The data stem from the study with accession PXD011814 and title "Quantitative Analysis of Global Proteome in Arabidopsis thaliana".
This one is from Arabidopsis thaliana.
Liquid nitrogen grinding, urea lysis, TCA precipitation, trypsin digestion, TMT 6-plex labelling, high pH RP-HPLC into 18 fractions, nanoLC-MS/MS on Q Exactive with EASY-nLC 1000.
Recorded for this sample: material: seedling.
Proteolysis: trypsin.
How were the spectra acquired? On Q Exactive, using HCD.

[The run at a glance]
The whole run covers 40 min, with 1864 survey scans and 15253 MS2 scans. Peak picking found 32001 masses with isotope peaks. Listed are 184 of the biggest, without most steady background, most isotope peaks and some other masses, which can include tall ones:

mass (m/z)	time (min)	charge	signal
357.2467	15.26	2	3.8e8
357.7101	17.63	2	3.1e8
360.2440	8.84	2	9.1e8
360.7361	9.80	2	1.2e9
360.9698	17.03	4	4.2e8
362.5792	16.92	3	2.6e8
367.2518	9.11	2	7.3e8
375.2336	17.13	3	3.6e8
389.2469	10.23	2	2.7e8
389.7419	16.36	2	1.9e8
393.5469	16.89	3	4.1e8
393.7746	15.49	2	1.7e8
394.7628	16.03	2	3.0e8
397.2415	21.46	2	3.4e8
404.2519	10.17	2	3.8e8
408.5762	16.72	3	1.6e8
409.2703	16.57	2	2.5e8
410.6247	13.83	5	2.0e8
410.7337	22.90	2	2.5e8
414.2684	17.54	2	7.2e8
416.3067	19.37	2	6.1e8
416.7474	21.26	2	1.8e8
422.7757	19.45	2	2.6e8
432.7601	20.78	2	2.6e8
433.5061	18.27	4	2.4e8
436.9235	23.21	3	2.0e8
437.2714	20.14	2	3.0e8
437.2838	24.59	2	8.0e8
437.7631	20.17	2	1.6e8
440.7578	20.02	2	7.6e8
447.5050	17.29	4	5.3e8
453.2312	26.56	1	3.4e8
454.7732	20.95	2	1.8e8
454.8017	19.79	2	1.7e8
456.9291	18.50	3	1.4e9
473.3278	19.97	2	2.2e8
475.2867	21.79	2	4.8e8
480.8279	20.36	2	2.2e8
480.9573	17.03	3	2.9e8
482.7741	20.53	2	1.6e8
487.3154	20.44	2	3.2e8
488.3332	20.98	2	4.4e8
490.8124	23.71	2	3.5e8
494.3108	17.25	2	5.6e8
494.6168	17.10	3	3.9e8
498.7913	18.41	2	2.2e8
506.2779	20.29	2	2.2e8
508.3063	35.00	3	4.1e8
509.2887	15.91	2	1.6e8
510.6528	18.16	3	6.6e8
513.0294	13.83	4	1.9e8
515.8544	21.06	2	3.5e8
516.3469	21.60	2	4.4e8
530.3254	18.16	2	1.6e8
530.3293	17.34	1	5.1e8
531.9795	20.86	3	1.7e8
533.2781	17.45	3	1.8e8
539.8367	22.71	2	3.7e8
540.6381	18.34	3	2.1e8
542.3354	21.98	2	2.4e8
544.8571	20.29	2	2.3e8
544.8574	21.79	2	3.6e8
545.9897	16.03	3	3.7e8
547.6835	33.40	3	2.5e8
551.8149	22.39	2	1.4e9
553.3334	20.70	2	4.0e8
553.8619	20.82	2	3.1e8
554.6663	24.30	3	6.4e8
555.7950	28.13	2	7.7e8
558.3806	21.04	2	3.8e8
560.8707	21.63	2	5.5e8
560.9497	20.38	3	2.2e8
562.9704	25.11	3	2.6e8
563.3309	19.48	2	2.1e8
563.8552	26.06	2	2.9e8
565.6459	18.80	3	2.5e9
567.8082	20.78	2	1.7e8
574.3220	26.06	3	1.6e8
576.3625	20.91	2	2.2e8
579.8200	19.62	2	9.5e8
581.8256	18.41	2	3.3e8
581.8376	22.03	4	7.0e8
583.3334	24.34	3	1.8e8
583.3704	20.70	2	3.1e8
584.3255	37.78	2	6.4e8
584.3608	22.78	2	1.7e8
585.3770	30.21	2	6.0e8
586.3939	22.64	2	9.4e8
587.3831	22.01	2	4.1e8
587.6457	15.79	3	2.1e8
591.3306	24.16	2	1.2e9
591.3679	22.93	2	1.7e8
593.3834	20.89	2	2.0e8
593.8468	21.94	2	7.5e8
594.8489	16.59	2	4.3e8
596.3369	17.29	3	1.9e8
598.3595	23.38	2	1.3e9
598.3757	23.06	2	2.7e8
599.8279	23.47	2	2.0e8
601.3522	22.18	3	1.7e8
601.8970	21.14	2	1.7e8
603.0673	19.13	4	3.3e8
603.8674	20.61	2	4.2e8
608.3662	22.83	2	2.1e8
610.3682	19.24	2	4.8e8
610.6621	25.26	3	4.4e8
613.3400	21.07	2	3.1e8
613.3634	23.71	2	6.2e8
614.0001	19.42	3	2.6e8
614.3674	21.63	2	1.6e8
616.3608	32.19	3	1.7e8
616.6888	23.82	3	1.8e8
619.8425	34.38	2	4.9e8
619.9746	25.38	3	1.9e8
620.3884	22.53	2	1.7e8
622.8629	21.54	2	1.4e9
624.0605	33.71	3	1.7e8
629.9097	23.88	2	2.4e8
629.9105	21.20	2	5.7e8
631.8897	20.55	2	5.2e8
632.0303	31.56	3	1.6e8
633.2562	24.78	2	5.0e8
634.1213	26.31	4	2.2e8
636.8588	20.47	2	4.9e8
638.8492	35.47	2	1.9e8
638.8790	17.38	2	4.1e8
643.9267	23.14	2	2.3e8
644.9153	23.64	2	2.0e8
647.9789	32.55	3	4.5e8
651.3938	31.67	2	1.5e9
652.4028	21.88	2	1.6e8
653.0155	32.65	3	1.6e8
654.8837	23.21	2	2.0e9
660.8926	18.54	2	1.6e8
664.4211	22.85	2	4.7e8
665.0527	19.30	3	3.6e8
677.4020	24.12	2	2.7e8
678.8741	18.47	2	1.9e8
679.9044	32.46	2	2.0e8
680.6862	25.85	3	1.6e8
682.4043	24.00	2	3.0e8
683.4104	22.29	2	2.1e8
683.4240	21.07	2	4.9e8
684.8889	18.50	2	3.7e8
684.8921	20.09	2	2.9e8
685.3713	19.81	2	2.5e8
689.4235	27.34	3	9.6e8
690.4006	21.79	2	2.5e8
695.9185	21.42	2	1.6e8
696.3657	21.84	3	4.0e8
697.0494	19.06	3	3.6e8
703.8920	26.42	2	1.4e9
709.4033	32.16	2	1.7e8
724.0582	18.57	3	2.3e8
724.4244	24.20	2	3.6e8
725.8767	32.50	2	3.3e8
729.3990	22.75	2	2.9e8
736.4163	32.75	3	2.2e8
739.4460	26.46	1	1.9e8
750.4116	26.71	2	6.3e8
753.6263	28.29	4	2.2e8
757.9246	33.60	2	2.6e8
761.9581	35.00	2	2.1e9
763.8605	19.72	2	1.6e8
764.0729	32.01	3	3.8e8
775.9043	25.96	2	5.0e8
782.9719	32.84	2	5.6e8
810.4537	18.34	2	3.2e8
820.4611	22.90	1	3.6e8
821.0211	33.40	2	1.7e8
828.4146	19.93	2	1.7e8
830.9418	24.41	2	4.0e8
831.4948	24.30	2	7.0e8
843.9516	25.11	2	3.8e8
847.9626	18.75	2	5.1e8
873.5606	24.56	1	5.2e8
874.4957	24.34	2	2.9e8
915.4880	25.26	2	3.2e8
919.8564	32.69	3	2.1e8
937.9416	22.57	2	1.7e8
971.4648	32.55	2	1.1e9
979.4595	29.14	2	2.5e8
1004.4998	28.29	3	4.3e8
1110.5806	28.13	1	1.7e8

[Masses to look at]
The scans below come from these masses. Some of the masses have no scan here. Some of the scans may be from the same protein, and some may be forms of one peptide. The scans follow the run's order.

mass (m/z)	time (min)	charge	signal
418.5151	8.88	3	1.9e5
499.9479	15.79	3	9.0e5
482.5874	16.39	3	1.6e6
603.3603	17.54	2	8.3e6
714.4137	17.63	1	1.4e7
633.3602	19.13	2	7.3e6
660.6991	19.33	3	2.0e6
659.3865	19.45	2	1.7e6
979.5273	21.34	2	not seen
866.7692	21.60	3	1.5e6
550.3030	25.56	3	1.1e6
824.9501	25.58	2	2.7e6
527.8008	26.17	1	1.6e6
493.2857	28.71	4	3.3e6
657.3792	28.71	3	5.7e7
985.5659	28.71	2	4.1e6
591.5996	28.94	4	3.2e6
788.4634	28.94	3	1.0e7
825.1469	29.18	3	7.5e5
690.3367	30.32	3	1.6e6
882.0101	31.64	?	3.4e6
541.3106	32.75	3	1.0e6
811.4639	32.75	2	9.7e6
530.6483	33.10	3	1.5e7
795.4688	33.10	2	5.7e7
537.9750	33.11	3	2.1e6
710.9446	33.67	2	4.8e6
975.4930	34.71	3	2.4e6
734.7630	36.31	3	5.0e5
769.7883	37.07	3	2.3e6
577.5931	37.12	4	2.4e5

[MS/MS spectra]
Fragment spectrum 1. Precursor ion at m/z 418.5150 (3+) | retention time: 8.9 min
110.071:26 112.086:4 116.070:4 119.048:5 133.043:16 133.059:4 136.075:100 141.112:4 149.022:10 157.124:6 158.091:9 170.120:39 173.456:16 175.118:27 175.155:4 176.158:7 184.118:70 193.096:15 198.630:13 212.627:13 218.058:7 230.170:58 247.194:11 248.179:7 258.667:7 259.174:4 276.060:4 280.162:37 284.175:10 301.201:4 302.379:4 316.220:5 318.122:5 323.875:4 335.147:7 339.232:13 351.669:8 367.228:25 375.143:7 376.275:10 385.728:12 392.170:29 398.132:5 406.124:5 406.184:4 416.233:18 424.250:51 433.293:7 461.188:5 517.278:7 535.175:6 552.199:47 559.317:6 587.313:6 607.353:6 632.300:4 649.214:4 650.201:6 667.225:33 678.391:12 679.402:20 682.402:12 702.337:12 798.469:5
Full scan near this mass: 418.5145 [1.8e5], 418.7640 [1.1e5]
Rank 1: (+229.16)-HGYDC(+57.02)GC(+57.02)R
Est. probability: 99%
Protein: DNA polymerase kappa (AN1_LOCUS4116, A0A654EII6)
Peak identities: immonium H = 110.07 | immonium R-17 = 112.09 | immonium C(cam) = 133.04 | immonium Y = 136.08 | y1-17 = 158.09 | y1 = 175.12 | b1^2 = 184.12 | b2^2 = 212.63 | internal C(+57.02)G = 218.06 | whole tag = 230.17 | y2-17 = 318.12 | y2 = 335.15 | a1 = 339.23 | b4^2 = 351.67 | b1 = 367.23 | y3-17 = 375.14 | y3 = 392.17 | b2 = 424.25 | y4-17 = 535.18 | y4 = 552.20 | a3 = 559.32 | b3 = 587.31 | y5-18 = 649.21 | y5-17 = 650.20 | y5 = 667.23 | b4 = 702.34

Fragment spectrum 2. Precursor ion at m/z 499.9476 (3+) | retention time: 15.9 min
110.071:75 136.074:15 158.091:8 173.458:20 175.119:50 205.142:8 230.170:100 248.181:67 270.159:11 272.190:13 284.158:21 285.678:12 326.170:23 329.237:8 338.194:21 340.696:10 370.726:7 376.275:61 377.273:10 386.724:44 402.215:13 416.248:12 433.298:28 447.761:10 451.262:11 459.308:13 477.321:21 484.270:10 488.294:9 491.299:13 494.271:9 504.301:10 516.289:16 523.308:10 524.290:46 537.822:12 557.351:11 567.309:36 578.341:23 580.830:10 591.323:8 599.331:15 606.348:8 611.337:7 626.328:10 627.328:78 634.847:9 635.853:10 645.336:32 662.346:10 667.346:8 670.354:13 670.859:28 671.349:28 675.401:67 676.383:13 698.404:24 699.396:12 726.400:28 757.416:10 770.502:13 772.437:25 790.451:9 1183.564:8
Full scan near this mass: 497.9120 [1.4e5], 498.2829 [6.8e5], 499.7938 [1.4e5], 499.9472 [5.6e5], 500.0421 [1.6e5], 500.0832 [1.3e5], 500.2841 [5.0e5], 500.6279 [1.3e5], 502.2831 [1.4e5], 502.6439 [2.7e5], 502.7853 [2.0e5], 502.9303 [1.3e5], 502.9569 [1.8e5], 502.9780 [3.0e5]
Rank 1: (+229.16)-DGPQVPPSDK(+229.16)
Est. probability: 90%
Protein: Protein decapping 5 (DCP5, Q9C658)
Peak identities: whole tag = 230.17 | y4^2 = 338.19 | y1 = 376.28 | y5^2 = 386.72 | b2 = 402.22 | y2 = 491.30 | precursor-17^3 = 494.27 | y3 = 578.34 | a4 = 599.33 | b4 = 627.33 | y4 = 675.40 | a5 = 698.40 | b5 = 726.40 | y5 = 772.44

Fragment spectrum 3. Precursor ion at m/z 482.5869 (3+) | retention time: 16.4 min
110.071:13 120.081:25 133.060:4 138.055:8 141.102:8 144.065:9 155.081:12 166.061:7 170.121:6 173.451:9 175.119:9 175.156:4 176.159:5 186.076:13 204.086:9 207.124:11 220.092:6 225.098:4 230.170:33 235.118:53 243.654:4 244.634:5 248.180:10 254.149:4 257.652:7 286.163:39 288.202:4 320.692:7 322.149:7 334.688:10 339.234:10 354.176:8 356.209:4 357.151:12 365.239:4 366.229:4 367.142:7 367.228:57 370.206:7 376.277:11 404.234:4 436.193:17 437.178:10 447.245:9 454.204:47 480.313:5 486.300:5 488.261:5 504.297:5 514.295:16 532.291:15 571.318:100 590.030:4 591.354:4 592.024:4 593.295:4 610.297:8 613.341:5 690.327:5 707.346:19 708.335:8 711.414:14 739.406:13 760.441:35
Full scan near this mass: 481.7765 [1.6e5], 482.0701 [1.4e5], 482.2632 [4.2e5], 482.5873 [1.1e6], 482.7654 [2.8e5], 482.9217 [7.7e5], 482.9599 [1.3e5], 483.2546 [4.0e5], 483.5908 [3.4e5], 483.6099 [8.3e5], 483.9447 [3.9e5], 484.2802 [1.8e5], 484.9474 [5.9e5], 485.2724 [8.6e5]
Rank 1: (+229.16)-HFGPAPGVPHSN
Est. probability: 99%
Protein: Large ribosomal subunit protein eL18x (RPL18C, Q940B0)
Peak identities: immonium H = 110.07 | immonium F = 120.08 | y1 = 133.06 | internal GP = 155.08 | internal PH-28 = 207.12 | y2 = 220.09 | internal HS = 225.10 | whole tag = 230.17 | internal PH = 235.12 | internal PGV = 254.15 | b2^2 = 257.65 | b3^2 = 286.16 | internal PHS = 322.15 | b4^2 = 334.69 | a1 = 339.23 | y7^2 = 354.18 | y3 = 357.15 | b1 = 367.23 | b5^2 = 370.21 | y4-18 = 436.19 | y4-17 = 437.18 | b7^2 = 447.25 | y4 = 454.20 | a2 = 486.30 | internal PGVPH = 488.26 | b2 = 514.30 | b3 = 571.32 | y6 = 610.30 | y7 = 707.35 | a5 = 711.41 | b5 = 739.41

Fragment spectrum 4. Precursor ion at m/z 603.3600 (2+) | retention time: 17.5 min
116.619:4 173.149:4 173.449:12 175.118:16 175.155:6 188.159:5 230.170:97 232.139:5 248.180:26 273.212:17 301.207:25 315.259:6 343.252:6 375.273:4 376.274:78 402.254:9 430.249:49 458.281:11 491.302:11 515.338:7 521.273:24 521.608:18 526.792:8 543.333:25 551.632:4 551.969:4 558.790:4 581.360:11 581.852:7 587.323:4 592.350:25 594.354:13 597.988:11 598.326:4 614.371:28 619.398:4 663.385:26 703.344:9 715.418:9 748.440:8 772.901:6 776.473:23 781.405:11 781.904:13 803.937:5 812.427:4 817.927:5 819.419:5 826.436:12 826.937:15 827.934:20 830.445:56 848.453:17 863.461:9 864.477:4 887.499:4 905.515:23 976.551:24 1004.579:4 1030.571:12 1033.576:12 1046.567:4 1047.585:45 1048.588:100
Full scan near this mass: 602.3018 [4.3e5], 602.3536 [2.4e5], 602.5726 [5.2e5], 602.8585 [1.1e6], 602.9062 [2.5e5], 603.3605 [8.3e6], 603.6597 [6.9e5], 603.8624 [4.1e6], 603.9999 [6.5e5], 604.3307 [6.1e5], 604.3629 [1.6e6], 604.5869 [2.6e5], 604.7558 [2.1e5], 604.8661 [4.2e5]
Rank 1: (+229.16)-AELATDK(+229.16)
Est. probability: 99%
Protein: 26S proteasome non-ATPase regulatory subunit 2 homolog A (RPN1A, Q9SIV2)
Peak identities: whole tag = 230.17 | a1 = 273.21 | b1 = 301.21 | y1 = 376.27 | a2 = 402.25 | b2 = 430.25 | y2 = 491.30 | a3 = 515.34 | b3 = 543.33 | y3 = 592.35 | precursor-18^2 = 594.35 | b4 = 614.37 | y4 = 663.39 | b5 = 715.42 | y5 = 776.47 | b6-18 = 812.43 | b6 = 830.45 | y6-18 = 887.50 | y6 = 905.52

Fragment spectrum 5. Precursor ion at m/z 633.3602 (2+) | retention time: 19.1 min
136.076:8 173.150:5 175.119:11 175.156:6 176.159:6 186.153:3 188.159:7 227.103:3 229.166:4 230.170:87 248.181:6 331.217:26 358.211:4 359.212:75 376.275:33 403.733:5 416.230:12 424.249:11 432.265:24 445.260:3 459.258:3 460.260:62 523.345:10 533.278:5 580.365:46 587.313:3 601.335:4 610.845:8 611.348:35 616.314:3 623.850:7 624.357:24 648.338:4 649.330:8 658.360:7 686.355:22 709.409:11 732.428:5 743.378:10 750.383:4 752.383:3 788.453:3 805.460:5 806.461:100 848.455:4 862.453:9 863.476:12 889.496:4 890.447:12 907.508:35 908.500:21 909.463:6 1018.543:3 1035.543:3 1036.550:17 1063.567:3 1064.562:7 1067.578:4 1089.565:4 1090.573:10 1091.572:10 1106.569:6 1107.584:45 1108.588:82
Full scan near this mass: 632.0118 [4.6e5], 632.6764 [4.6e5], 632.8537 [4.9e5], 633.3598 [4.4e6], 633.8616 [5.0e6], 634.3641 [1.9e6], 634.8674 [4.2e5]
Rank 1: (+229.16)-ETPEGFK(+229.16)
Est. probability: 99%
Protein: UDP-glucose 6-dehydrogenase 2 (UGD2, Q9LIA8) (or a close relative)
Peak identities: internal PE = 227.10 | whole tag = 230.17 | a1 = 331.22 | b1 = 359.21 | y1 = 376.28 | y5^2 = 403.73 | a2 = 432.27 | b2 = 460.26 | y2 = 523.35 | y3 = 580.37 | precursor-18^2 = 624.36 | a4 = 658.36 | b4 = 686.36 | y4 = 709.41 | b5 = 743.38 | y5-18 = 788.45 | y5 = 806.46 | a6 = 862.45 | y6-18 = 889.50 | b6 = 890.45 | y6 = 907.51

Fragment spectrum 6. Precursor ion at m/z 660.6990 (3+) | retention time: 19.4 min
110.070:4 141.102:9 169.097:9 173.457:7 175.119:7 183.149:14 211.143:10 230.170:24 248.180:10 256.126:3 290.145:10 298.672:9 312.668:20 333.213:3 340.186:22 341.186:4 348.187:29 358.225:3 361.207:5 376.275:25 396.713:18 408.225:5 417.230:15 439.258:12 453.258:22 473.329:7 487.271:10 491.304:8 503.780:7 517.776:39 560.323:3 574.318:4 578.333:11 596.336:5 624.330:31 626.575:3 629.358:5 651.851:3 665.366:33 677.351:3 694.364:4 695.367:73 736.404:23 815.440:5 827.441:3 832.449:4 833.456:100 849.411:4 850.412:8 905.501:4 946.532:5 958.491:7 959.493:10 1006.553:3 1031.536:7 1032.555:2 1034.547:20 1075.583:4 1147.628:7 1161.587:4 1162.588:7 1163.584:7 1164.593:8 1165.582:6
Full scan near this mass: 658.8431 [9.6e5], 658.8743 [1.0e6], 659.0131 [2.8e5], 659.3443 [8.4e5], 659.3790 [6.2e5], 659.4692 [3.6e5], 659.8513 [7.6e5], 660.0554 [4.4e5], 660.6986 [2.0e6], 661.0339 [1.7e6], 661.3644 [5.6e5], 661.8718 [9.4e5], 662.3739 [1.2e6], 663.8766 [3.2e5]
Rank 1: (+229.16)-QEHAPIEIPASSDK(+229.16)
Est. probability: 99%
Protein: Electron transfer flavoprotein-ubiquinone oxidoreductase, mitochondrial (ETFQO, O22854)
Peak identities: immonium H = 110.07 | internal AP-28 = 141.10 | internal AP = 169.10 | internal PI-28 = 183.15 | internal PI = 211.14 | whole tag = 230.17 | b3^2 = 312.67 | internal PIE = 340.19 | b4^2 = 348.19 | b1 = 358.23 | y1 = 376.28 | b5^2 = 396.71 | y6-18^2 = 408.23 | y6^2 = 417.23 | b6^2 = 453.26 | b2 = 487.27 | y2 = 491.30 | b7^2 = 517.78 | y3-18 = 560.32 | b8^2 = 574.32 | y3 = 578.33 | a3 = 596.34 | b3 = 624.33 | y4 = 665.37 | b4-18 = 677.35 | b4 = 695.37 | y5 = 736.40 | y6-18 = 815.44 | y6 = 833.46 | b6 = 905.50 | y7 = 946.53 | a7 = 1006.55 | b7 = 1034.55 | y8 = 1075.58 | b8 = 1147.63

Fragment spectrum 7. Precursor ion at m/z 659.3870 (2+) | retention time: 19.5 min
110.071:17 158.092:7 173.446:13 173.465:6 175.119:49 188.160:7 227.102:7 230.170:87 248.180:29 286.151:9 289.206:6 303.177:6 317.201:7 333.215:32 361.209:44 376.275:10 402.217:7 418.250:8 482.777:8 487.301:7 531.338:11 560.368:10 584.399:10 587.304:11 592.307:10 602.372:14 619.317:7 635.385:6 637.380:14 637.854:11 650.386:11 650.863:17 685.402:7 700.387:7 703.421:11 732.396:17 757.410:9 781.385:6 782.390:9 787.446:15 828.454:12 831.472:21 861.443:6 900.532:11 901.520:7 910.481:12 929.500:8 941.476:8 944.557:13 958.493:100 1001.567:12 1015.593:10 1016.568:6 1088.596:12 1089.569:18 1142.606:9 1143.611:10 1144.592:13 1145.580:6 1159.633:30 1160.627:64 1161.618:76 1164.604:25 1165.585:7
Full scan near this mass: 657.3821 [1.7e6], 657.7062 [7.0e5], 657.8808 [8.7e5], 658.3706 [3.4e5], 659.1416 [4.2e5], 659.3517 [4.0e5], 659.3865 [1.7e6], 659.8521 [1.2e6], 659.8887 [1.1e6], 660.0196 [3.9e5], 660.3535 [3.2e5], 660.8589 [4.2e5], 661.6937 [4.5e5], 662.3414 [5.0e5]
Rank 1: (+229.16)-STIATQLAQR
Est. probability: 99%
Protein: Uncharacterized protein MCI2.1 (MCI2.1, Q94EZ5)
Peak identities: y1-17 = 158.09 | y1 = 175.12 | whole tag = 230.17 | y2-17 = 286.15 | a1 = 289.21 | y2 = 303.18 | b1 = 317.20 | b2 = 418.25 | y4 = 487.30 | b3 = 531.34 | b4 = 602.37 | precursor-18^2 = 650.39 | precursor-17^2 = 650.86 | b5-18 = 685.40 | b5 = 703.42 | y7 = 787.45 | b6 = 831.47 | y8 = 900.53 | b7 = 944.56 | y9 = 1001.57 | b8 = 1015.59
Another precursor seems to contribute: (+229.16)-MPEIGATSQR [z=2] - b3 = 587.30 | y6 = 619.32 | b4 = 700.39 | y7 = 732.40 | b5 = 757.41 | b6 = 828.45 | y8 = 861.44 | b7 = 929.50 | y9 = 958.49 | b9 = 1144.59

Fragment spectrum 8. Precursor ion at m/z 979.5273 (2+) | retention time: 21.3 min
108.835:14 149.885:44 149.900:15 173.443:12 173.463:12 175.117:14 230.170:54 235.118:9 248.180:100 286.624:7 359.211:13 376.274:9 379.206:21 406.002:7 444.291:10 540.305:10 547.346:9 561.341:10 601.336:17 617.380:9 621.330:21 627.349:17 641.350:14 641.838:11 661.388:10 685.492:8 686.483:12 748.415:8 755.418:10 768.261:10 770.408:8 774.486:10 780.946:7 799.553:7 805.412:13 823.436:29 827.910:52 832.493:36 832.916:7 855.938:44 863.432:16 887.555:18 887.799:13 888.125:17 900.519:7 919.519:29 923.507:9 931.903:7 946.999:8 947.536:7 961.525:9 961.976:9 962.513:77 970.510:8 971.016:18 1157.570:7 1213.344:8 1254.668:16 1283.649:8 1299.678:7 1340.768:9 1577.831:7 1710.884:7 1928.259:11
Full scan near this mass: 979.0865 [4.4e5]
Rank 1: no reliable match

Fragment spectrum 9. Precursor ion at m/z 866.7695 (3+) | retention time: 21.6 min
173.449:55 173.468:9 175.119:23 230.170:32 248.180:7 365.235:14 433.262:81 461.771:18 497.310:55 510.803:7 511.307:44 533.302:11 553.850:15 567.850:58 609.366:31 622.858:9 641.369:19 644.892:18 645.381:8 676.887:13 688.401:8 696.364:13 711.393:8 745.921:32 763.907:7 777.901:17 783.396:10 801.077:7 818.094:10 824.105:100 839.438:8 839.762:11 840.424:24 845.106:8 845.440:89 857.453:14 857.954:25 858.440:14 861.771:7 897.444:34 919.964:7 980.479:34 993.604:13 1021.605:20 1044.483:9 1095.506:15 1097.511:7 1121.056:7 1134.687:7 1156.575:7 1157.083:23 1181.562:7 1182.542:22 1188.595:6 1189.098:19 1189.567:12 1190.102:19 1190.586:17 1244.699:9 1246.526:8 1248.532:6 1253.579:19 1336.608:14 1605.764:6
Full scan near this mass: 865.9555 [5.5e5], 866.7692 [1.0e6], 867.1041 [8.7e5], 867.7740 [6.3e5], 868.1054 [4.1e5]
Rank 1: (+229.16)-YK(+229.16)DGVLM(+15.99)ASDM(+15.99)GGSYGSTLR
Est. probability: 99%
Protein: Proteasome subunit beta type-4 (PBG1, Q7DLR9)
Peak identities: y1 = 175.12 | whole tag = 230.17 | a1 = 365.24 | b3^2 = 433.26 | b4^2 = 461.77 | b5^2 = 511.31 | y5 = 533.30 | b6^2 = 567.85 | b7^2 = 641.37 | b8^2 = 676.89 | y6 = 696.36 | b9-18^2 = 711.39 | b10^2 = 777.90 | y7 = 783.40 | y8 = 840.42 | precursor-64^3 = 845.44 | y9 = 897.44 | y10-64 = 980.48 | a5 = 993.60 | b5 = 1021.61 | y10 = 1044.48 | y11-64 = 1095.51 | b6 = 1134.69 | y12-64 = 1182.54 | y12 = 1246.53 | y13-64 = 1253.58

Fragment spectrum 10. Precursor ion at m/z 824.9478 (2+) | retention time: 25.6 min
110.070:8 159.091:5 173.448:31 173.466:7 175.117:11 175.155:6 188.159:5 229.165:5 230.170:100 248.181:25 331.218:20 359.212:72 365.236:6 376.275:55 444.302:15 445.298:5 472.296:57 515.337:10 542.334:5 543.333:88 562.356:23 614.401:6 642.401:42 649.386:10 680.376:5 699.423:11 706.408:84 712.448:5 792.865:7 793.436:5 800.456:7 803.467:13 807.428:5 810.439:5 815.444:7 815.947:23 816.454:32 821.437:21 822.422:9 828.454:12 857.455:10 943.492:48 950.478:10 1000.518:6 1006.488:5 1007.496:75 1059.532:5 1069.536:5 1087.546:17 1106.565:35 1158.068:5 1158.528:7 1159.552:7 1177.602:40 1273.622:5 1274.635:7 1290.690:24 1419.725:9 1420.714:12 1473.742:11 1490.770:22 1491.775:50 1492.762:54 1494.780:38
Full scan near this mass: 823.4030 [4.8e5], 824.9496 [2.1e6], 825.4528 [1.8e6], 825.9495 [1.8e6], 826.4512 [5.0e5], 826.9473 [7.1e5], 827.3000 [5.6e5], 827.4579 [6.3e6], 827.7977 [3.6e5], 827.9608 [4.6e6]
Rank 1: (+229.16)-EIAVGEDGSWK(+229.16)
Est. probability: 99%
Protein: Isopentenyl phosphate kinase (IPK, Q8H1F7)
Peak identities: immonium W = 159.09 | whole tag = 230.17 | a1 = 331.22 | b1 = 359.21 | y1 = 376.28 | a2 = 444.30 | b2 = 472.30 | a3 = 515.34 | b3 = 543.33 | y2 = 562.36 | b4 = 642.40 | y3 = 649.39 | b5 = 699.42 | y4 = 706.41 | precursor-18^2 = 815.95 | precursor-18^2 isotope = 816.45 | y5 = 821.44 | b7 = 943.49 | y6 = 950.48 | b8 = 1000.52 | y7 = 1007.50 | b9-18 = 1069.54 | b9 = 1087.55 | y8 = 1106.57 | y9 = 1177.60 | b10 = 1273.62 | b10 isotope = 1274.64 | y10 = 1290.69

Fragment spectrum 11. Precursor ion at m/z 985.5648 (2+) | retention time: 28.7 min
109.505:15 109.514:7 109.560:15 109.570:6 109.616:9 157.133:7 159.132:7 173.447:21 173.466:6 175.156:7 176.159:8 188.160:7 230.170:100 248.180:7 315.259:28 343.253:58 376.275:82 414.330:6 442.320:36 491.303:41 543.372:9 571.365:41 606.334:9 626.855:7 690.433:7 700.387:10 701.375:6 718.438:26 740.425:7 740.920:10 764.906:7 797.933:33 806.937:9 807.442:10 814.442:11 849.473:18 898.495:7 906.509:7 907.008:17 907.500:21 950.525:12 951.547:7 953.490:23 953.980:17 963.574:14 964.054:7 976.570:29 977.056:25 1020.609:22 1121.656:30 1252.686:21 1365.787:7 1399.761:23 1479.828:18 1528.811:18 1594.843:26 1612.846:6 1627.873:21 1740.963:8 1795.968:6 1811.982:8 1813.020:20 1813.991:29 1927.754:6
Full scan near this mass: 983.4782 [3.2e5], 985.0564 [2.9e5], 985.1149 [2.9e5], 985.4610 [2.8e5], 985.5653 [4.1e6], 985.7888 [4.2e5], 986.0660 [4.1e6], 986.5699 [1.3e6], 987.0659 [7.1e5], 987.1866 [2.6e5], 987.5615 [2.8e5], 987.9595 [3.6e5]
Rank 1: (+229.16)-LVEFMTGK(+229.16)DDK(+229.16)
Est. probability: 99%
Protein: Large ribosomal subunit protein eL18x (RPL18C, Q940B0)
Peak identities: whole tag = 230.17 | a1 = 315.26 | b1 = 343.25 | y1 = 376.28 | a2 = 414.33 | b2 = 442.32 | y2 = 491.30 | a3 = 543.37 | b3 = 571.37 | y3 = 606.33 | y7^2 = 626.86 | y8^2 = 700.39 | b4 = 718.44 | b9^2 = 740.43 | b9^2 isotope = 740.92 | y9^2 = 764.91 | b10^2 = 797.93 | y10^2 = 814.44 | b5 = 849.47 | b6 = 950.53 | y4 = 963.57 | precursor-18^2 = 976.57 | precursor-17^2 = 977.06 | y5 = 1020.61 | y6 = 1121.66 | y7 = 1252.69 | y8 = 1399.76 | b9 = 1479.83 | y9 = 1528.81 | b10 = 1594.84 | y10 = 1627.87

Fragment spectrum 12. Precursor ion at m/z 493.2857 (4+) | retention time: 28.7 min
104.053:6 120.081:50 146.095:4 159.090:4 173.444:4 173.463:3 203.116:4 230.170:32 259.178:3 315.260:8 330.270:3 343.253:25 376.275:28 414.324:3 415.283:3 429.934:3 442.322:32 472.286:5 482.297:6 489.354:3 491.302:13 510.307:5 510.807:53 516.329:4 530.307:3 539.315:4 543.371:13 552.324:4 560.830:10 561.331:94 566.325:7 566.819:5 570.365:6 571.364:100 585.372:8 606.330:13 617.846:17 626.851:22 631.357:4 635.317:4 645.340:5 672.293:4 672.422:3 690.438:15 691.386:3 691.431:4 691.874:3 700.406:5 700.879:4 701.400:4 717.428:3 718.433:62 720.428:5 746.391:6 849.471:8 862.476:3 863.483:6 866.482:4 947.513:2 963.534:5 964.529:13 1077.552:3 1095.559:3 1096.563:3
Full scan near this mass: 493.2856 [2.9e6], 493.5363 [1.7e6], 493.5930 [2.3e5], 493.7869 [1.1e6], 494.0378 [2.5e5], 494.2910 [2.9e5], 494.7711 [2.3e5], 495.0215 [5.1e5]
Same neutral mass as scan 11, in a different charge state and at about the same time. Shared peaks include scan 11's b2, b3, b4, b5, y1, y2, y3 and y7^2.
Rank 1: (+229.16)-LVEFMTGK(+229.16)DDK(+229.16)
Est. probability: 99%
Protein: Large ribosomal subunit protein eL18x (RPL18C, Q940B0)
Peak identities: immonium M = 104.05 | immonium F = 120.08 | whole tag = 230.17 | a1 = 315.26 | b1 = 343.25 | y1 = 376.28 | a2 = 414.32 | internal GK(+229.16) = 415.28 | b2 = 442.32 | y4^2 = 482.30 | y2 = 491.30 | y5^2 = 510.81 | a3 = 543.37 | y6-18^2 = 552.32 | y6^2 = 561.33 | b3 = 571.36 | y3 = 606.33 | y7-18^2 = 617.85 | y7^2 = 626.85 | internal TGK(+229.16)D = 631.36 | internal GK(+229.16)DD = 645.34 | a4 = 690.44 | y8-18^2 = 691.39 | y8-17^2 = 691.87 | b4 = 718.43 | b5 = 849.47

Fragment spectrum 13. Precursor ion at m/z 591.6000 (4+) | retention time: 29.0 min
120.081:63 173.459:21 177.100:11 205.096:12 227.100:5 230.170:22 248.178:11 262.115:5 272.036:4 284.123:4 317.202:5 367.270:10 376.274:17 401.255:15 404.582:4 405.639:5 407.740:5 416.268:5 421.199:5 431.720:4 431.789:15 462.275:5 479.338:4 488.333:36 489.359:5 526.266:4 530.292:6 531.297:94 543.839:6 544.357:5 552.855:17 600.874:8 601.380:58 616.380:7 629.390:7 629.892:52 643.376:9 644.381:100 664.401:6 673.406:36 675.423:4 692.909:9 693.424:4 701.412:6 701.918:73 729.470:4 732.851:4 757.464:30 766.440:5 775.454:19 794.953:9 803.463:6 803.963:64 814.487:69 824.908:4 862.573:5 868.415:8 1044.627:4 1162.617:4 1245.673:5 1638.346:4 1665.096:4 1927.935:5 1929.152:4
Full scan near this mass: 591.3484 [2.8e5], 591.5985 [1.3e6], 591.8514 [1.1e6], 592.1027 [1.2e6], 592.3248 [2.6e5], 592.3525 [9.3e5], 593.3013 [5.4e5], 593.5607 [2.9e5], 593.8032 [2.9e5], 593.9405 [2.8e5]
Rank 1: (+229.16)-SVDIIGFGSGPELEK(+229.16)K(+229.16)
Est. probability: 99%
Protein: Leucine aminopeptidase 2, chloroplastic (LAP2, Q944P7)
Peak identities: immonium F = 120.08 | internal GF-28 = 177.10 | internal GF = 205.10 | internal PE = 227.10 | whole tag = 230.17 | internal GPE = 284.12 | b1 = 317.20 | y2^2 = 367.27 | y1 = 376.27 | y6^3 = 401.26 | b2 = 416.27 | y3^2 = 431.79 | y4^2 = 488.33 | b3 = 531.30 | y5^2 = 552.86 | y6^2 = 601.38 | y7^2 = 629.89 | b4 = 644.38 | y8-18^2 = 664.40 | y8^2 = 673.41 | y9-18^2 = 692.91 | y9^2 = 701.92 | a5 = 729.47 | b5 = 757.46 | y10-18^2 = 766.44 | y10^2 = 775.45 | y11-18^2 = 794.95 | y11^2 = 803.96 | b6 = 814.49 | y3 = 862.57

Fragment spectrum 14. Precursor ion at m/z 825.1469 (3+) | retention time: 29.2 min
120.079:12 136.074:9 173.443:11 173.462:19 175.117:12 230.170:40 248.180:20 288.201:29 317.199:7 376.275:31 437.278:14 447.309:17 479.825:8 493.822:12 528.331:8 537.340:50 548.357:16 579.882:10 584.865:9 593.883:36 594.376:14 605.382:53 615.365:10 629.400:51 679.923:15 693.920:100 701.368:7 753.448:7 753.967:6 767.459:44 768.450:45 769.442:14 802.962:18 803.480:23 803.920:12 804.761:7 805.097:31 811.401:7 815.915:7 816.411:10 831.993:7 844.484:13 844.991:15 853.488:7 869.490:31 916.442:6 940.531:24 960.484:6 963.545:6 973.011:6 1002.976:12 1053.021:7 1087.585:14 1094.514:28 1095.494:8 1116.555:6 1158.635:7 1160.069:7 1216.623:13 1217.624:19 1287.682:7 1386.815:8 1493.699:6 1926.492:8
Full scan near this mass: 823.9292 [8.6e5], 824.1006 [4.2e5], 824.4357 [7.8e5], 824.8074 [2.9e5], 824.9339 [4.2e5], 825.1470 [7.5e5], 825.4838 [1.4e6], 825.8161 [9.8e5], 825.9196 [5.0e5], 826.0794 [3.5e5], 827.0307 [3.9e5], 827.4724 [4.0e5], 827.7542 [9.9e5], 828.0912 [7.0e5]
Rank 1: (+229.16)-K(+229.16)GQTISLAEFATYGTAK(+229.16)
Est. probability: 99%
Protein: Eukaryotic translation initiation factor 4B3 (EIF4B3, Q9SZP8)
Peak identities: immonium F = 120.08 | immonium Y = 136.07 | whole tag = 230.17 | y1 = 376.28 | b4^2 = 437.28 | y2 = 447.31 | b5^2 = 493.82 | b6-18^2 = 528.33 | b6^2 = 537.34 | y3 = 548.36 | b7-18^2 = 584.87 | b7^2 = 593.88 | y4 = 605.38 | b8^2 = 629.40 | b9^2 = 693.92 | b10^2 = 767.46 | y5 = 768.45 | b11^2 = 802.96 | b12-18^2 = 844.48 | b12-17^2 = 844.99 | b12^2 = 853.49 | y6 = 869.49 | y7 = 940.53 | b14^2 = 963.55 | y8 = 1087.59 | y9 = 1216.62 | y9 isotope = 1217.62 | y10 = 1287.68 | b9 = 1386.82

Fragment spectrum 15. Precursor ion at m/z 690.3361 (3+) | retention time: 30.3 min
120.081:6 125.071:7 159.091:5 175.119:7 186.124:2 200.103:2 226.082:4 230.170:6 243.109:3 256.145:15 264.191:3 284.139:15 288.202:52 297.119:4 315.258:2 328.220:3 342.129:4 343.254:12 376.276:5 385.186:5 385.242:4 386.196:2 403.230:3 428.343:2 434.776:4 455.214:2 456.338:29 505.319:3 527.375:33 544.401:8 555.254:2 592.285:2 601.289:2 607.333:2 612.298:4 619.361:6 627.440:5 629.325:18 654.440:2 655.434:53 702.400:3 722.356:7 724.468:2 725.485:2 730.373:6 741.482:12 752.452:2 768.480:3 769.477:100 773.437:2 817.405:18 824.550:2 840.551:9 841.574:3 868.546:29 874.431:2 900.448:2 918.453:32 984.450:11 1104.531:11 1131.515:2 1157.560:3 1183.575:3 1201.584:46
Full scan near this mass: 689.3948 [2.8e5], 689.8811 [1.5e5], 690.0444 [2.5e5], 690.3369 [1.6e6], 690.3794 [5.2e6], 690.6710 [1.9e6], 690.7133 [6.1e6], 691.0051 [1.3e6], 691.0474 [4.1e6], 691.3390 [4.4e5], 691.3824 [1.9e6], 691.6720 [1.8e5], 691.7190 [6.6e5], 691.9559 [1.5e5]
Rank 1: (+229.16)-FTEDFDFTAM(+15.99)NEK(+229.16)
Est. probability: 90%
Protein: Protein decapping 5 (DCP5, Q9C658)
Peak identities: immonium F = 120.08 | whole tag = 230.17 | y1 = 376.28 | y2 = 505.32 | b3 = 607.33 | y3 = 619.36 | y4-64 = 702.40 | b4 = 722.36 | y5-64 = 773.44 | b6 = 984.45 | b7 = 1131.52
Another precursor seems to contribute: (+229.16)-LIAQNVPWTSTPEDIR [z=3] - y1 = 175.12 | y2 = 288.20 | y3 = 403.23 | b2 = 456.34 | b3 = 527.38 | y5 = 629.33 | b4 = 655.43 | y6 = 730.37 | b5 = 769.48 | y7 = 817.41 | b6 = 868.55 | y8 = 918.45 | y9 = 1104.53 | y10 = 1201.58

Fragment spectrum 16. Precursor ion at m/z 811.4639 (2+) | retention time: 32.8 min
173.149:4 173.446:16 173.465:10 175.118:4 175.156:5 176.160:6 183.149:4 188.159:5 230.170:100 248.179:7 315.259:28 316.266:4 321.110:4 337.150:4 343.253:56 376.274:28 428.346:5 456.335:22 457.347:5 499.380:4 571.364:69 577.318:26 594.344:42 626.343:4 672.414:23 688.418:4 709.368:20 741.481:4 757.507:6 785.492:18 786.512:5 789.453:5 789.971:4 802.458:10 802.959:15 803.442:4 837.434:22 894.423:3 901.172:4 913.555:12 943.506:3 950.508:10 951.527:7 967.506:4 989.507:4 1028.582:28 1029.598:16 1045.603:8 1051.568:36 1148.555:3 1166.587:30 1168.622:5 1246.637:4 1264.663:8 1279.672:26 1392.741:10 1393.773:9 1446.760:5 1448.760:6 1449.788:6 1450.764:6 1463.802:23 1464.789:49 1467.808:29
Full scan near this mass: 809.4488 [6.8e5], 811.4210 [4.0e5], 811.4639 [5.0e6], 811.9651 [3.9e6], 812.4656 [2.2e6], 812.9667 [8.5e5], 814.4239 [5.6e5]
Rank 1: (+229.16)-LIDTLQDW(+31.99)K(+229.16)
Est. probability: 90%
Protein: Haloacid dehalogenase-like hydrolase domain-containing protein At4g39970 (At4g39970, Q680K2)
Peak identities: whole tag = 230.17 | a1 = 315.26 | b1 = 343.25 | y1 = 376.27 | a2 = 428.35 | b2 = 456.34 | b3 = 571.36 | y2-17 = 577.32 | y2 = 594.34 | b4 = 672.41 | y3 = 709.37 | b5 = 785.49 | precursor-18^2 = 802.46 | precursor-17^2 = 802.96 | y4 = 837.43 | b6 = 913.56 | y5 = 950.51 | b7 = 1028.58 | y6 = 1051.57 | y7 = 1166.59 | b8 = 1246.64 | y8 = 1279.67

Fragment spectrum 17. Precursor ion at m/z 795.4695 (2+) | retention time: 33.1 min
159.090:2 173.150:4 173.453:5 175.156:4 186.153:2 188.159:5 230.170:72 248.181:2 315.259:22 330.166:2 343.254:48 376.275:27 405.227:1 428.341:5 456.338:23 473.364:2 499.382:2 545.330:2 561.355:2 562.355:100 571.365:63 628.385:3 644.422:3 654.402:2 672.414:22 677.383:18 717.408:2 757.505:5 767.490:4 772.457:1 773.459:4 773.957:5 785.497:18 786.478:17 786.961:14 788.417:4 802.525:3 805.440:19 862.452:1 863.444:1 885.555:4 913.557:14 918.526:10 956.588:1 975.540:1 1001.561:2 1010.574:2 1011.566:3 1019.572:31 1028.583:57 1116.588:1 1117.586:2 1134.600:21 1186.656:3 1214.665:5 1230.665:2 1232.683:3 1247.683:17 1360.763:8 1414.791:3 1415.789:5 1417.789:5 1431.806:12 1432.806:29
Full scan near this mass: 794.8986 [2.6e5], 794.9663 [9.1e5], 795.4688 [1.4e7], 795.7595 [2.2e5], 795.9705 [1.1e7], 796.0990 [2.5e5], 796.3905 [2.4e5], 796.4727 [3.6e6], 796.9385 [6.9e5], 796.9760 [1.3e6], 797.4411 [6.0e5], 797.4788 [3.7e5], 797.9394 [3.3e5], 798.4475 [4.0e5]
Compared with scan 16, the neutral mass is about 31.99 Da lighter. The peaks in common include that scan's b1, b2, b3, b4, b5, b6, b7 and y1. Shifted by that mass: scan 16's b8 to 1214.67, y2 to 562.36, y3 to 677.38, y4 to 805.44, y5 to 918.53.
Rank 1: (+229.16)-LIDTLQDWK(+229.16)
Est. probability: 99%
Protein: Haloacid dehalogenase-like hydrolase domain-containing protein At4g39970 (At4g39970, Q680K2)
Peak identities: immonium W = 159.09 | whole tag = 230.17 | a1 = 315.26 | internal IDT = 330.17 | b1 = 343.25 | y1 = 376.28 | a2 = 428.34 | b2 = 456.34 | y2-17 = 545.33 | y2 = 562.36 | b3 = 571.37 | a4 = 644.42 | b4-18 = 654.40 | b4 = 672.41 | y3 = 677.38 | a5 = 757.51 | b5-18 = 767.49 | b5 = 785.50 | precursor-17^2 = 786.96 | y4-17 = 788.42 | y4 = 805.44 | a6 = 885.56 | b6 = 913.56 | y5 = 918.53 | y6-18 = 1001.56 | b7-18 = 1010.57 | b7-17 = 1011.57 | y6 = 1019.57 | b7 = 1028.58 | y7-18 = 1116.59 | y7 = 1134.60 | b8 = 1214.67 | y8-17 = 1230.67 | y8 = 1247.68

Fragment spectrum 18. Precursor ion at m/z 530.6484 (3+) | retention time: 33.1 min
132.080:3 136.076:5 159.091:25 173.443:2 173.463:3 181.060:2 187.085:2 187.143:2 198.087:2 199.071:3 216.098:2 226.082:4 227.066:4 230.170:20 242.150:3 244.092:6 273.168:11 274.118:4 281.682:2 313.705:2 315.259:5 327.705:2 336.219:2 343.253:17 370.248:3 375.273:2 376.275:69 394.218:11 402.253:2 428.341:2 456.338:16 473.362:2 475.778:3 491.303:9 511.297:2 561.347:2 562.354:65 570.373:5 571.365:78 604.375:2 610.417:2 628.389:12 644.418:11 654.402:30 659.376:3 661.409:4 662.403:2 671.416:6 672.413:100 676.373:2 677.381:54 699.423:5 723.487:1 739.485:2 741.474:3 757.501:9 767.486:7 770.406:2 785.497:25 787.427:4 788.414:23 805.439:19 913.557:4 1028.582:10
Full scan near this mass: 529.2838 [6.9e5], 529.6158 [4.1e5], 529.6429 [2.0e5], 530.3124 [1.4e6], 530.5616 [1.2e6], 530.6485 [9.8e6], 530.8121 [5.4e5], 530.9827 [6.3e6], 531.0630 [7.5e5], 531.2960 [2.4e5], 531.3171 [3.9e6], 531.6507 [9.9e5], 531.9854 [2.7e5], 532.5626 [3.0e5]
The same neutral mass as scan 17, in a different charge state and at about the same time. Recurring here: scan 17's b4, b5, b6, b7, y1, y2, y3 and y4.
Rank 1: (+229.16)-LIDTLQDWK(+229.16)
Est. probability: 99%
Protein: Haloacid dehalogenase-like hydrolase domain-containing protein At4g39970 (At4g39970, Q680K2)
Peak identities: immonium W = 159.09 | internal QD-28 = 216.10 | whole tag = 230.17 | internal LQ = 242.15 | internal QD = 244.09 | y2-17^2 = 273.17 | y2^2 = 281.68 | a1 = 315.26 | b1 = 343.25 | y1 = 376.28 | y4-18^2 = 394.22 | a2 = 428.34 | b2 = 456.34 | y2 = 562.35 | b3 = 571.37 | a4 = 644.42 | b4-18 = 654.40 | y3-18 = 659.38 | b4 = 672.41 | y3 = 677.38 | a5 = 757.50 | b5-18 = 767.49 | b5 = 785.50 | y4-18 = 787.43 | y4-17 = 788.41 | y4 = 805.44 | b6 = 913.56 | b7 = 1028.58

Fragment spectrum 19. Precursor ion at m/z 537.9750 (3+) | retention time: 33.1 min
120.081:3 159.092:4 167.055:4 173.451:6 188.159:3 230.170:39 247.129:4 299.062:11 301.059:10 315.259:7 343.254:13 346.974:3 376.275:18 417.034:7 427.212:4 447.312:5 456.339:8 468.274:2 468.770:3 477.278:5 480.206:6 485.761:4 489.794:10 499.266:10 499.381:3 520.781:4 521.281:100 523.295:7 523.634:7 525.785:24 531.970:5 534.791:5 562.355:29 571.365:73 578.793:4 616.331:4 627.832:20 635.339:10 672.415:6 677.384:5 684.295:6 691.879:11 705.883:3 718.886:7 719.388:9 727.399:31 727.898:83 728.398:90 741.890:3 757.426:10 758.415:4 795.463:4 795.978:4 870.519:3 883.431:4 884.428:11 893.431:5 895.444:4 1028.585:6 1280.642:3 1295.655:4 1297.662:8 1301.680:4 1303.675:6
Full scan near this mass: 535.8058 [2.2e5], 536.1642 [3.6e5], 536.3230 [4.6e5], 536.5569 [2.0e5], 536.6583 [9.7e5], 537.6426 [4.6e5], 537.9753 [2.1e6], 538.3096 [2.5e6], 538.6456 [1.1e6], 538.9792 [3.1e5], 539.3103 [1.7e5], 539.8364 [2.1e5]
Compared with scan 17, this peptide measures about 21.98 Da heavier. Recurring here: scan 17's b1, b2, b3, b4, y1 and y2.
Rank 1: (+229.16)-LIDTLQDWK(+229.16) and a sodium ion in place of a proton (+21.982 Da), position not fixed by the fragments
Est. probability: 90%
Protein: Haloacid dehalogenase-like hydrolase domain-containing protein At4g39970 (At4g39970, Q680K2)
Peak identities: immonium W = 159.09 | whole tag = 230.17 | a1 = 315.26 | b1 = 343.25 | y1 = 376.28 | b2 = 456.34 | internal TLQD(+21.98) = 480.21 | y6^2 = 521.28 | precursor-18^3 = 531.97 | y2 = 562.36 | b3 = 571.37 | y7^2 = 578.79 | y8^2 = 635.34 | b4 = 672.42

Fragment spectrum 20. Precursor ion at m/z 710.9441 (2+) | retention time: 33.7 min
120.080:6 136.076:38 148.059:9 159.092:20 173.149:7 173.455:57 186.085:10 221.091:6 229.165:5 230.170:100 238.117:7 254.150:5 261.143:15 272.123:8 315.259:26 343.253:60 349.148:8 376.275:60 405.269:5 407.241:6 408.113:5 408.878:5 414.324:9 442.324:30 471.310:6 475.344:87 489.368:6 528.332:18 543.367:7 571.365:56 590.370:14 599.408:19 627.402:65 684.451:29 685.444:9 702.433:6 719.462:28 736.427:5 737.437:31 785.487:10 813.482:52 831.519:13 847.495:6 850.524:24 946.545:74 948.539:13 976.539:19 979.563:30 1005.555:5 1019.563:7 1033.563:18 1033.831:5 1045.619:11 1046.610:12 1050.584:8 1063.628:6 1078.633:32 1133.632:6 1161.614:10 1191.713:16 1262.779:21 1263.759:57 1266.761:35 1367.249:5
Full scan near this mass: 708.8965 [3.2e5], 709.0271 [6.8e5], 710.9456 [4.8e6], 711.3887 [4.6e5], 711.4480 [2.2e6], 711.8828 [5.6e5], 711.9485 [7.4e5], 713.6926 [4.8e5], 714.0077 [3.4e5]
Rank 1: (+229.16)-LVEIFDVK(+229.16)
Est. probability: 99%
Protein: PHAF1 protein At3g51130 (At3g51130, Q9SD33)
Peak identities: immonium F = 120.08 | whole tag = 230.17 | a1 = 315.26 | b1 = 343.25 | y1 = 376.28 | a2 = 414.32 | b2 = 442.32 | y2 = 475.34 | a3 = 543.37 | b3 = 571.37 | y3 = 590.37 | b4 = 684.45 | precursor-17^2 = 702.43 | y4 = 737.44 | b5 = 831.52 | y5 = 850.52 | b6 = 946.55 | y6 = 979.56 | b7 = 1045.62 | y7 = 1078.63

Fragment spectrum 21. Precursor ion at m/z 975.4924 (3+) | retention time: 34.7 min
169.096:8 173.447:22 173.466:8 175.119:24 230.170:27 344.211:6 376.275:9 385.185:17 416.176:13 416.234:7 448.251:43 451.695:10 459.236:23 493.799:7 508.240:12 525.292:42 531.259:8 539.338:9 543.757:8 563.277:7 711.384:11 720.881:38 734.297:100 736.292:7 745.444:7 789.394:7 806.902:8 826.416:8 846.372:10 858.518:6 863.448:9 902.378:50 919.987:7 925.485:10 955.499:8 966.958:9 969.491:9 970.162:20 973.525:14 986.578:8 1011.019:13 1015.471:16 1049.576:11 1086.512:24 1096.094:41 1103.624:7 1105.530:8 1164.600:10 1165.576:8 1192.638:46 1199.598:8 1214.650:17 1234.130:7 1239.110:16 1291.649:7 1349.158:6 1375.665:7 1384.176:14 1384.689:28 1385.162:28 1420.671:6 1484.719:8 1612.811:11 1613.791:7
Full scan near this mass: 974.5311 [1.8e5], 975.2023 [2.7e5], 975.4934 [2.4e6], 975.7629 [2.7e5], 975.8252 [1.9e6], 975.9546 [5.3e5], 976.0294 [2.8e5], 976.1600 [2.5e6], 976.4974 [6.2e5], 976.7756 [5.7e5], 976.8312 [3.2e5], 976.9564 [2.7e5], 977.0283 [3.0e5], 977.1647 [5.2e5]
Rank 1: (+229.16)-NDC(+57.02)DPALALLGDYIDK(+229.16)EDSSVR
Est. probability: 99%
Protein: 26S proteasome non-ATPase regulatory subunit 2 homolog A (RPN1A, Q9SIV2)
Peak identities: internal PA = 169.10 | y1 = 175.12 | whole tag = 230.17 | b1 = 344.21 | y4 = 448.25 | b2 = 459.24 | y7^2 = 525.29 | y5 = 563.28 | y10^2 = 720.88 | b4 = 734.30 | y12^2 = 806.90 | y13^2 = 863.45 | b6 = 902.38 | y14^2 = 919.99 | y15^2 = 955.50 | precursor-18^3 = 969.49 | b7 = 1015.47 | y7 = 1049.58 | b8 = 1086.51 | y18^2 = 1096.09 | y8 = 1164.60 | b9 = 1199.60 | b18^2 = 1239.11 | b21^2 = 1375.67 | b12 = 1484.72 | y12 = 1612.81

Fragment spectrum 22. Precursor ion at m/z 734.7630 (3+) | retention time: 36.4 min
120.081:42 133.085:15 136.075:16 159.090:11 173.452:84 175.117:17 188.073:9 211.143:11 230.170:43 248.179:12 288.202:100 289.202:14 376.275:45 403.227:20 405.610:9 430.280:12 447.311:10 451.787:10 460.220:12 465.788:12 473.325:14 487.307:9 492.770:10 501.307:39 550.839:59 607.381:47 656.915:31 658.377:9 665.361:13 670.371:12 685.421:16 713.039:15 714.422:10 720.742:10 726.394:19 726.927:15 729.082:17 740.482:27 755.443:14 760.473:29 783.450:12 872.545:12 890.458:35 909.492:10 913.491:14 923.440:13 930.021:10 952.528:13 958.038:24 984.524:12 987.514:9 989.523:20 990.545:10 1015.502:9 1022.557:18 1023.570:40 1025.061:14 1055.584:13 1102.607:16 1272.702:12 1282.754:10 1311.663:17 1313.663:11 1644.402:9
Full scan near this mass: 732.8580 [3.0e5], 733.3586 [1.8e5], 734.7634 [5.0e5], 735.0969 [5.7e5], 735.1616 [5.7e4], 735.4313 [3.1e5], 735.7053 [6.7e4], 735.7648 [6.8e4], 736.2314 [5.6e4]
Rank 1: (+229.16)-DDK(+229.16)IAVLVGTITDDLR
Est. probability: 99%
Protein: Large ribosomal subunit protein eL18x (RPL18C, Q940B0)
Peak identities: y1 = 175.12 | whole tag = 230.17 | y2 = 288.20 | y3 = 403.23 | b2 = 460.22 | b4^2 = 465.79 | b5^2 = 501.31 | b6^2 = 550.84 | b7^2 = 607.38 | b8^2 = 656.92 | b9^2 = 685.42 | precursor-17^3 = 729.08 | y8 = 890.46 | b14^2 = 958.04 | y9 = 989.52 | y10 = 1102.61 | y12 = 1272.70

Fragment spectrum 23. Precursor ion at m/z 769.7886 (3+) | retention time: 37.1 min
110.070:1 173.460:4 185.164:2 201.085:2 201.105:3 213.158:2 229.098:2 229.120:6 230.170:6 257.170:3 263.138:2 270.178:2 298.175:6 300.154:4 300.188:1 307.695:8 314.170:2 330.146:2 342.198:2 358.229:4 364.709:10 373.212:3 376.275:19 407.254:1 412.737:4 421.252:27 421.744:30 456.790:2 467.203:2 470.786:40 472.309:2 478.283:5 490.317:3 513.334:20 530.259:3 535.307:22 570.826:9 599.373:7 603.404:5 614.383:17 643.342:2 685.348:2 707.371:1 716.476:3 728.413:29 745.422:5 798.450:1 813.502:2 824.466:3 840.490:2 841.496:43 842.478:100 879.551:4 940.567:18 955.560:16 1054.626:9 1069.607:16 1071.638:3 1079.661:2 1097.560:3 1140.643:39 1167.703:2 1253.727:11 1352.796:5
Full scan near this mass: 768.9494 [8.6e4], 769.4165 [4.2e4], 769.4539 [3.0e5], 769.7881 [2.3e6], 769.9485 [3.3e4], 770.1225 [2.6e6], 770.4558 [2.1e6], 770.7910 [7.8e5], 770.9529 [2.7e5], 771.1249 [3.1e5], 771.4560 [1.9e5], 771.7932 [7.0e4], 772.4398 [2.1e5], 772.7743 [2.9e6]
Rank 1: (+229.16)-QIQELVEAIVLPMTHK(+229.16)
Est. probability: 99%
Protein: 26S proteasome regulatory subunit 6A homolog B (RPT5B, O04019) (or a close relative)
Peak identities: immonium H = 110.07 | internal LV-28 = 185.16 | internal EA = 201.09 | internal LV = 213.16 | whole tag = 230.17 | y2^2 = 257.17 | internal VEA = 300.15 | y3^2 = 307.70 | internal EAI = 314.17 | internal PMT = 330.15 | b1 = 358.23 | y4^2 = 373.21 | y1 = 376.28 | y5-18^2 = 412.74 | y5^2 = 421.74 | internal PMTH = 467.20 | y6^2 = 478.28 | y2 = 513.33 | b3 = 599.37 | y3 = 614.38 | b4 = 728.41 | y4 = 745.42 | a5 = 813.50 | b5-17 = 824.47 | b5 = 841.50 | y5 = 842.48 | b6 = 940.57 | y6 = 955.56 | y7 = 1054.63 | b7 = 1069.61 | b8 = 1140.64 | y8 = 1167.70 | b9 = 1253.73 | b10 = 1352.80

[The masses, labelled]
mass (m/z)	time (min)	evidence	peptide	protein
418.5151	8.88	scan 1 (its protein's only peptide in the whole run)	(+229.16)-HGYDC(+57.02)GC(+57.02)R	DNA polymerase kappa (A0A654EII6) (rests on one peptide)
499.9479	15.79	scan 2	(+229.16)-DGPQVPPSDK(+229.16)	DCP5
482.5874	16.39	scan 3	(+229.16)-HFGPAPGVPHSN	RPL18C
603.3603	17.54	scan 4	(+229.16)-AELATDK(+229.16)	RPN1A
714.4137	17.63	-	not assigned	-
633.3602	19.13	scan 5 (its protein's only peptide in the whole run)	(+229.16)-ETPEGFK(+229.16)	UGD2 (or a close relative) (rests on one peptide)
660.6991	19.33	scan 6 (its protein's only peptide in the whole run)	(+229.16)-QEHAPIEIPASSDK(+229.16)	ETFQO (rests on one peptide)
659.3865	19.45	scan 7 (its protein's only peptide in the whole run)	(+229.16)-STIATQLAQR	MCI2.1 (rests on one peptide)
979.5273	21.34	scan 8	not assigned	-
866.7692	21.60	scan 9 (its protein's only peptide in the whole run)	(+229.16)-YK(+229.16)DGVLM(+15.99)ASDM(+15.99)GGSYGSTLR	PBG1 (rests on one peptide)
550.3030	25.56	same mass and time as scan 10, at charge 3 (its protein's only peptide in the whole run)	(+229.16)-EIAVGEDGSWK(+229.16)	IPK (rests on one peptide)
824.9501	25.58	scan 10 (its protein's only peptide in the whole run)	(+229.16)-EIAVGEDGSWK(+229.16)	IPK (rests on one peptide)
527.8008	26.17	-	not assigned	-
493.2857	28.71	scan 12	(+229.16)-LVEFMTGK(+229.16)DDK(+229.16)	RPL18C
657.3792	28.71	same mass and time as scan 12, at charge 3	(+229.16)-LVEFMTGK(+229.16)DDK(+229.16)	RPL18C
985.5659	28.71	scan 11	(+229.16)-LVEFMTGK(+229.16)DDK(+229.16)	RPL18C
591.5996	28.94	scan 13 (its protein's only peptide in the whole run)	(+229.16)-SVDIIGFGSGPELEK(+229.16)K(+229.16)	LAP2 (rests on one peptide)
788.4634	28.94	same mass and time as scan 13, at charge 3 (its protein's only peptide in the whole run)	(+229.16)-SVDIIGFGSGPELEK(+229.16)K(+229.16)	LAP2 (rests on one peptide)
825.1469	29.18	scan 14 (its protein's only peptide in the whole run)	(+229.16)-K(+229.16)GQTISLAEFATYGTAK(+229.16)	EIF4B3 (rests on one peptide)
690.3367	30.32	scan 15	(+229.16)-FTEDFDFTAM(+15.99)NEK(+229.16)	DCP5
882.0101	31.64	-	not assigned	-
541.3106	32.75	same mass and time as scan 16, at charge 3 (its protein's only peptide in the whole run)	(+229.16)-LIDTLQDW(+31.99)K(+229.16)	At4g39970 (rests on one peptide)
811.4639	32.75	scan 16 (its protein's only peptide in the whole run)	(+229.16)-LIDTLQDW(+31.99)K(+229.16)	At4g39970 (rests on one peptide)
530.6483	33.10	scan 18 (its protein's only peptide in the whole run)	(+229.16)-LIDTLQDWK(+229.16)	At4g39970 (rests on one peptide)
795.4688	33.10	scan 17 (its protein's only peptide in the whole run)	(+229.16)-LIDTLQDWK(+229.16)	At4g39970 (rests on one peptide)
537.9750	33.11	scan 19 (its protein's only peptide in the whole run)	(+229.16)-LIDTLQDWK(+229.16) and a sodium ion in place of a proton (+21.982 Da), position not fixed by the fragments	At4g39970 (rests on one peptide)
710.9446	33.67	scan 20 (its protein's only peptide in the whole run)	(+229.16)-LVEIFDVK(+229.16)	At3g51130 (rests on one peptide)
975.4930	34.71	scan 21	(+229.16)-NDC(+57.02)DPALALLGDYIDK(+229.16)EDSSVR	RPN1A
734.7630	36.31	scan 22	(+229.16)-DDK(+229.16)IAVLVGTITDDLR	RPL18C
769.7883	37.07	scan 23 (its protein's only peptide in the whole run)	(+229.16)-QIQELVEAIVLPMTHK(+229.16)	RPT5B (or a close relative) (rests on one peptide)
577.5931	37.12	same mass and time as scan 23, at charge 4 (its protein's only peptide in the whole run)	(+229.16)-QIQELVEAIVLPMTHK(+229.16)	RPT5B (or a close relative) (rests on one peptide)

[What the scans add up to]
- Scans 2 and 15: 2 peptides of Protein decapping 5 (DCP5, Q9C658). These scans cover residues 62-71 and 461-473 of its 611 residues.
- Scans 3, 11, 12 and 22: 3 peptides of Large ribosomal subunit protein eL18x (RPL18C, Q940B0). These scans cover residues 67-90 and 150-161 of its 187 residues.
- Scans 4 and 21: 2 peptides of 26S proteasome non-ATPase regulatory subunit 2 homolog A (RPN1A, Q9SIV2). These scans cover residues 462-483 and 862-868 of its 891 residues.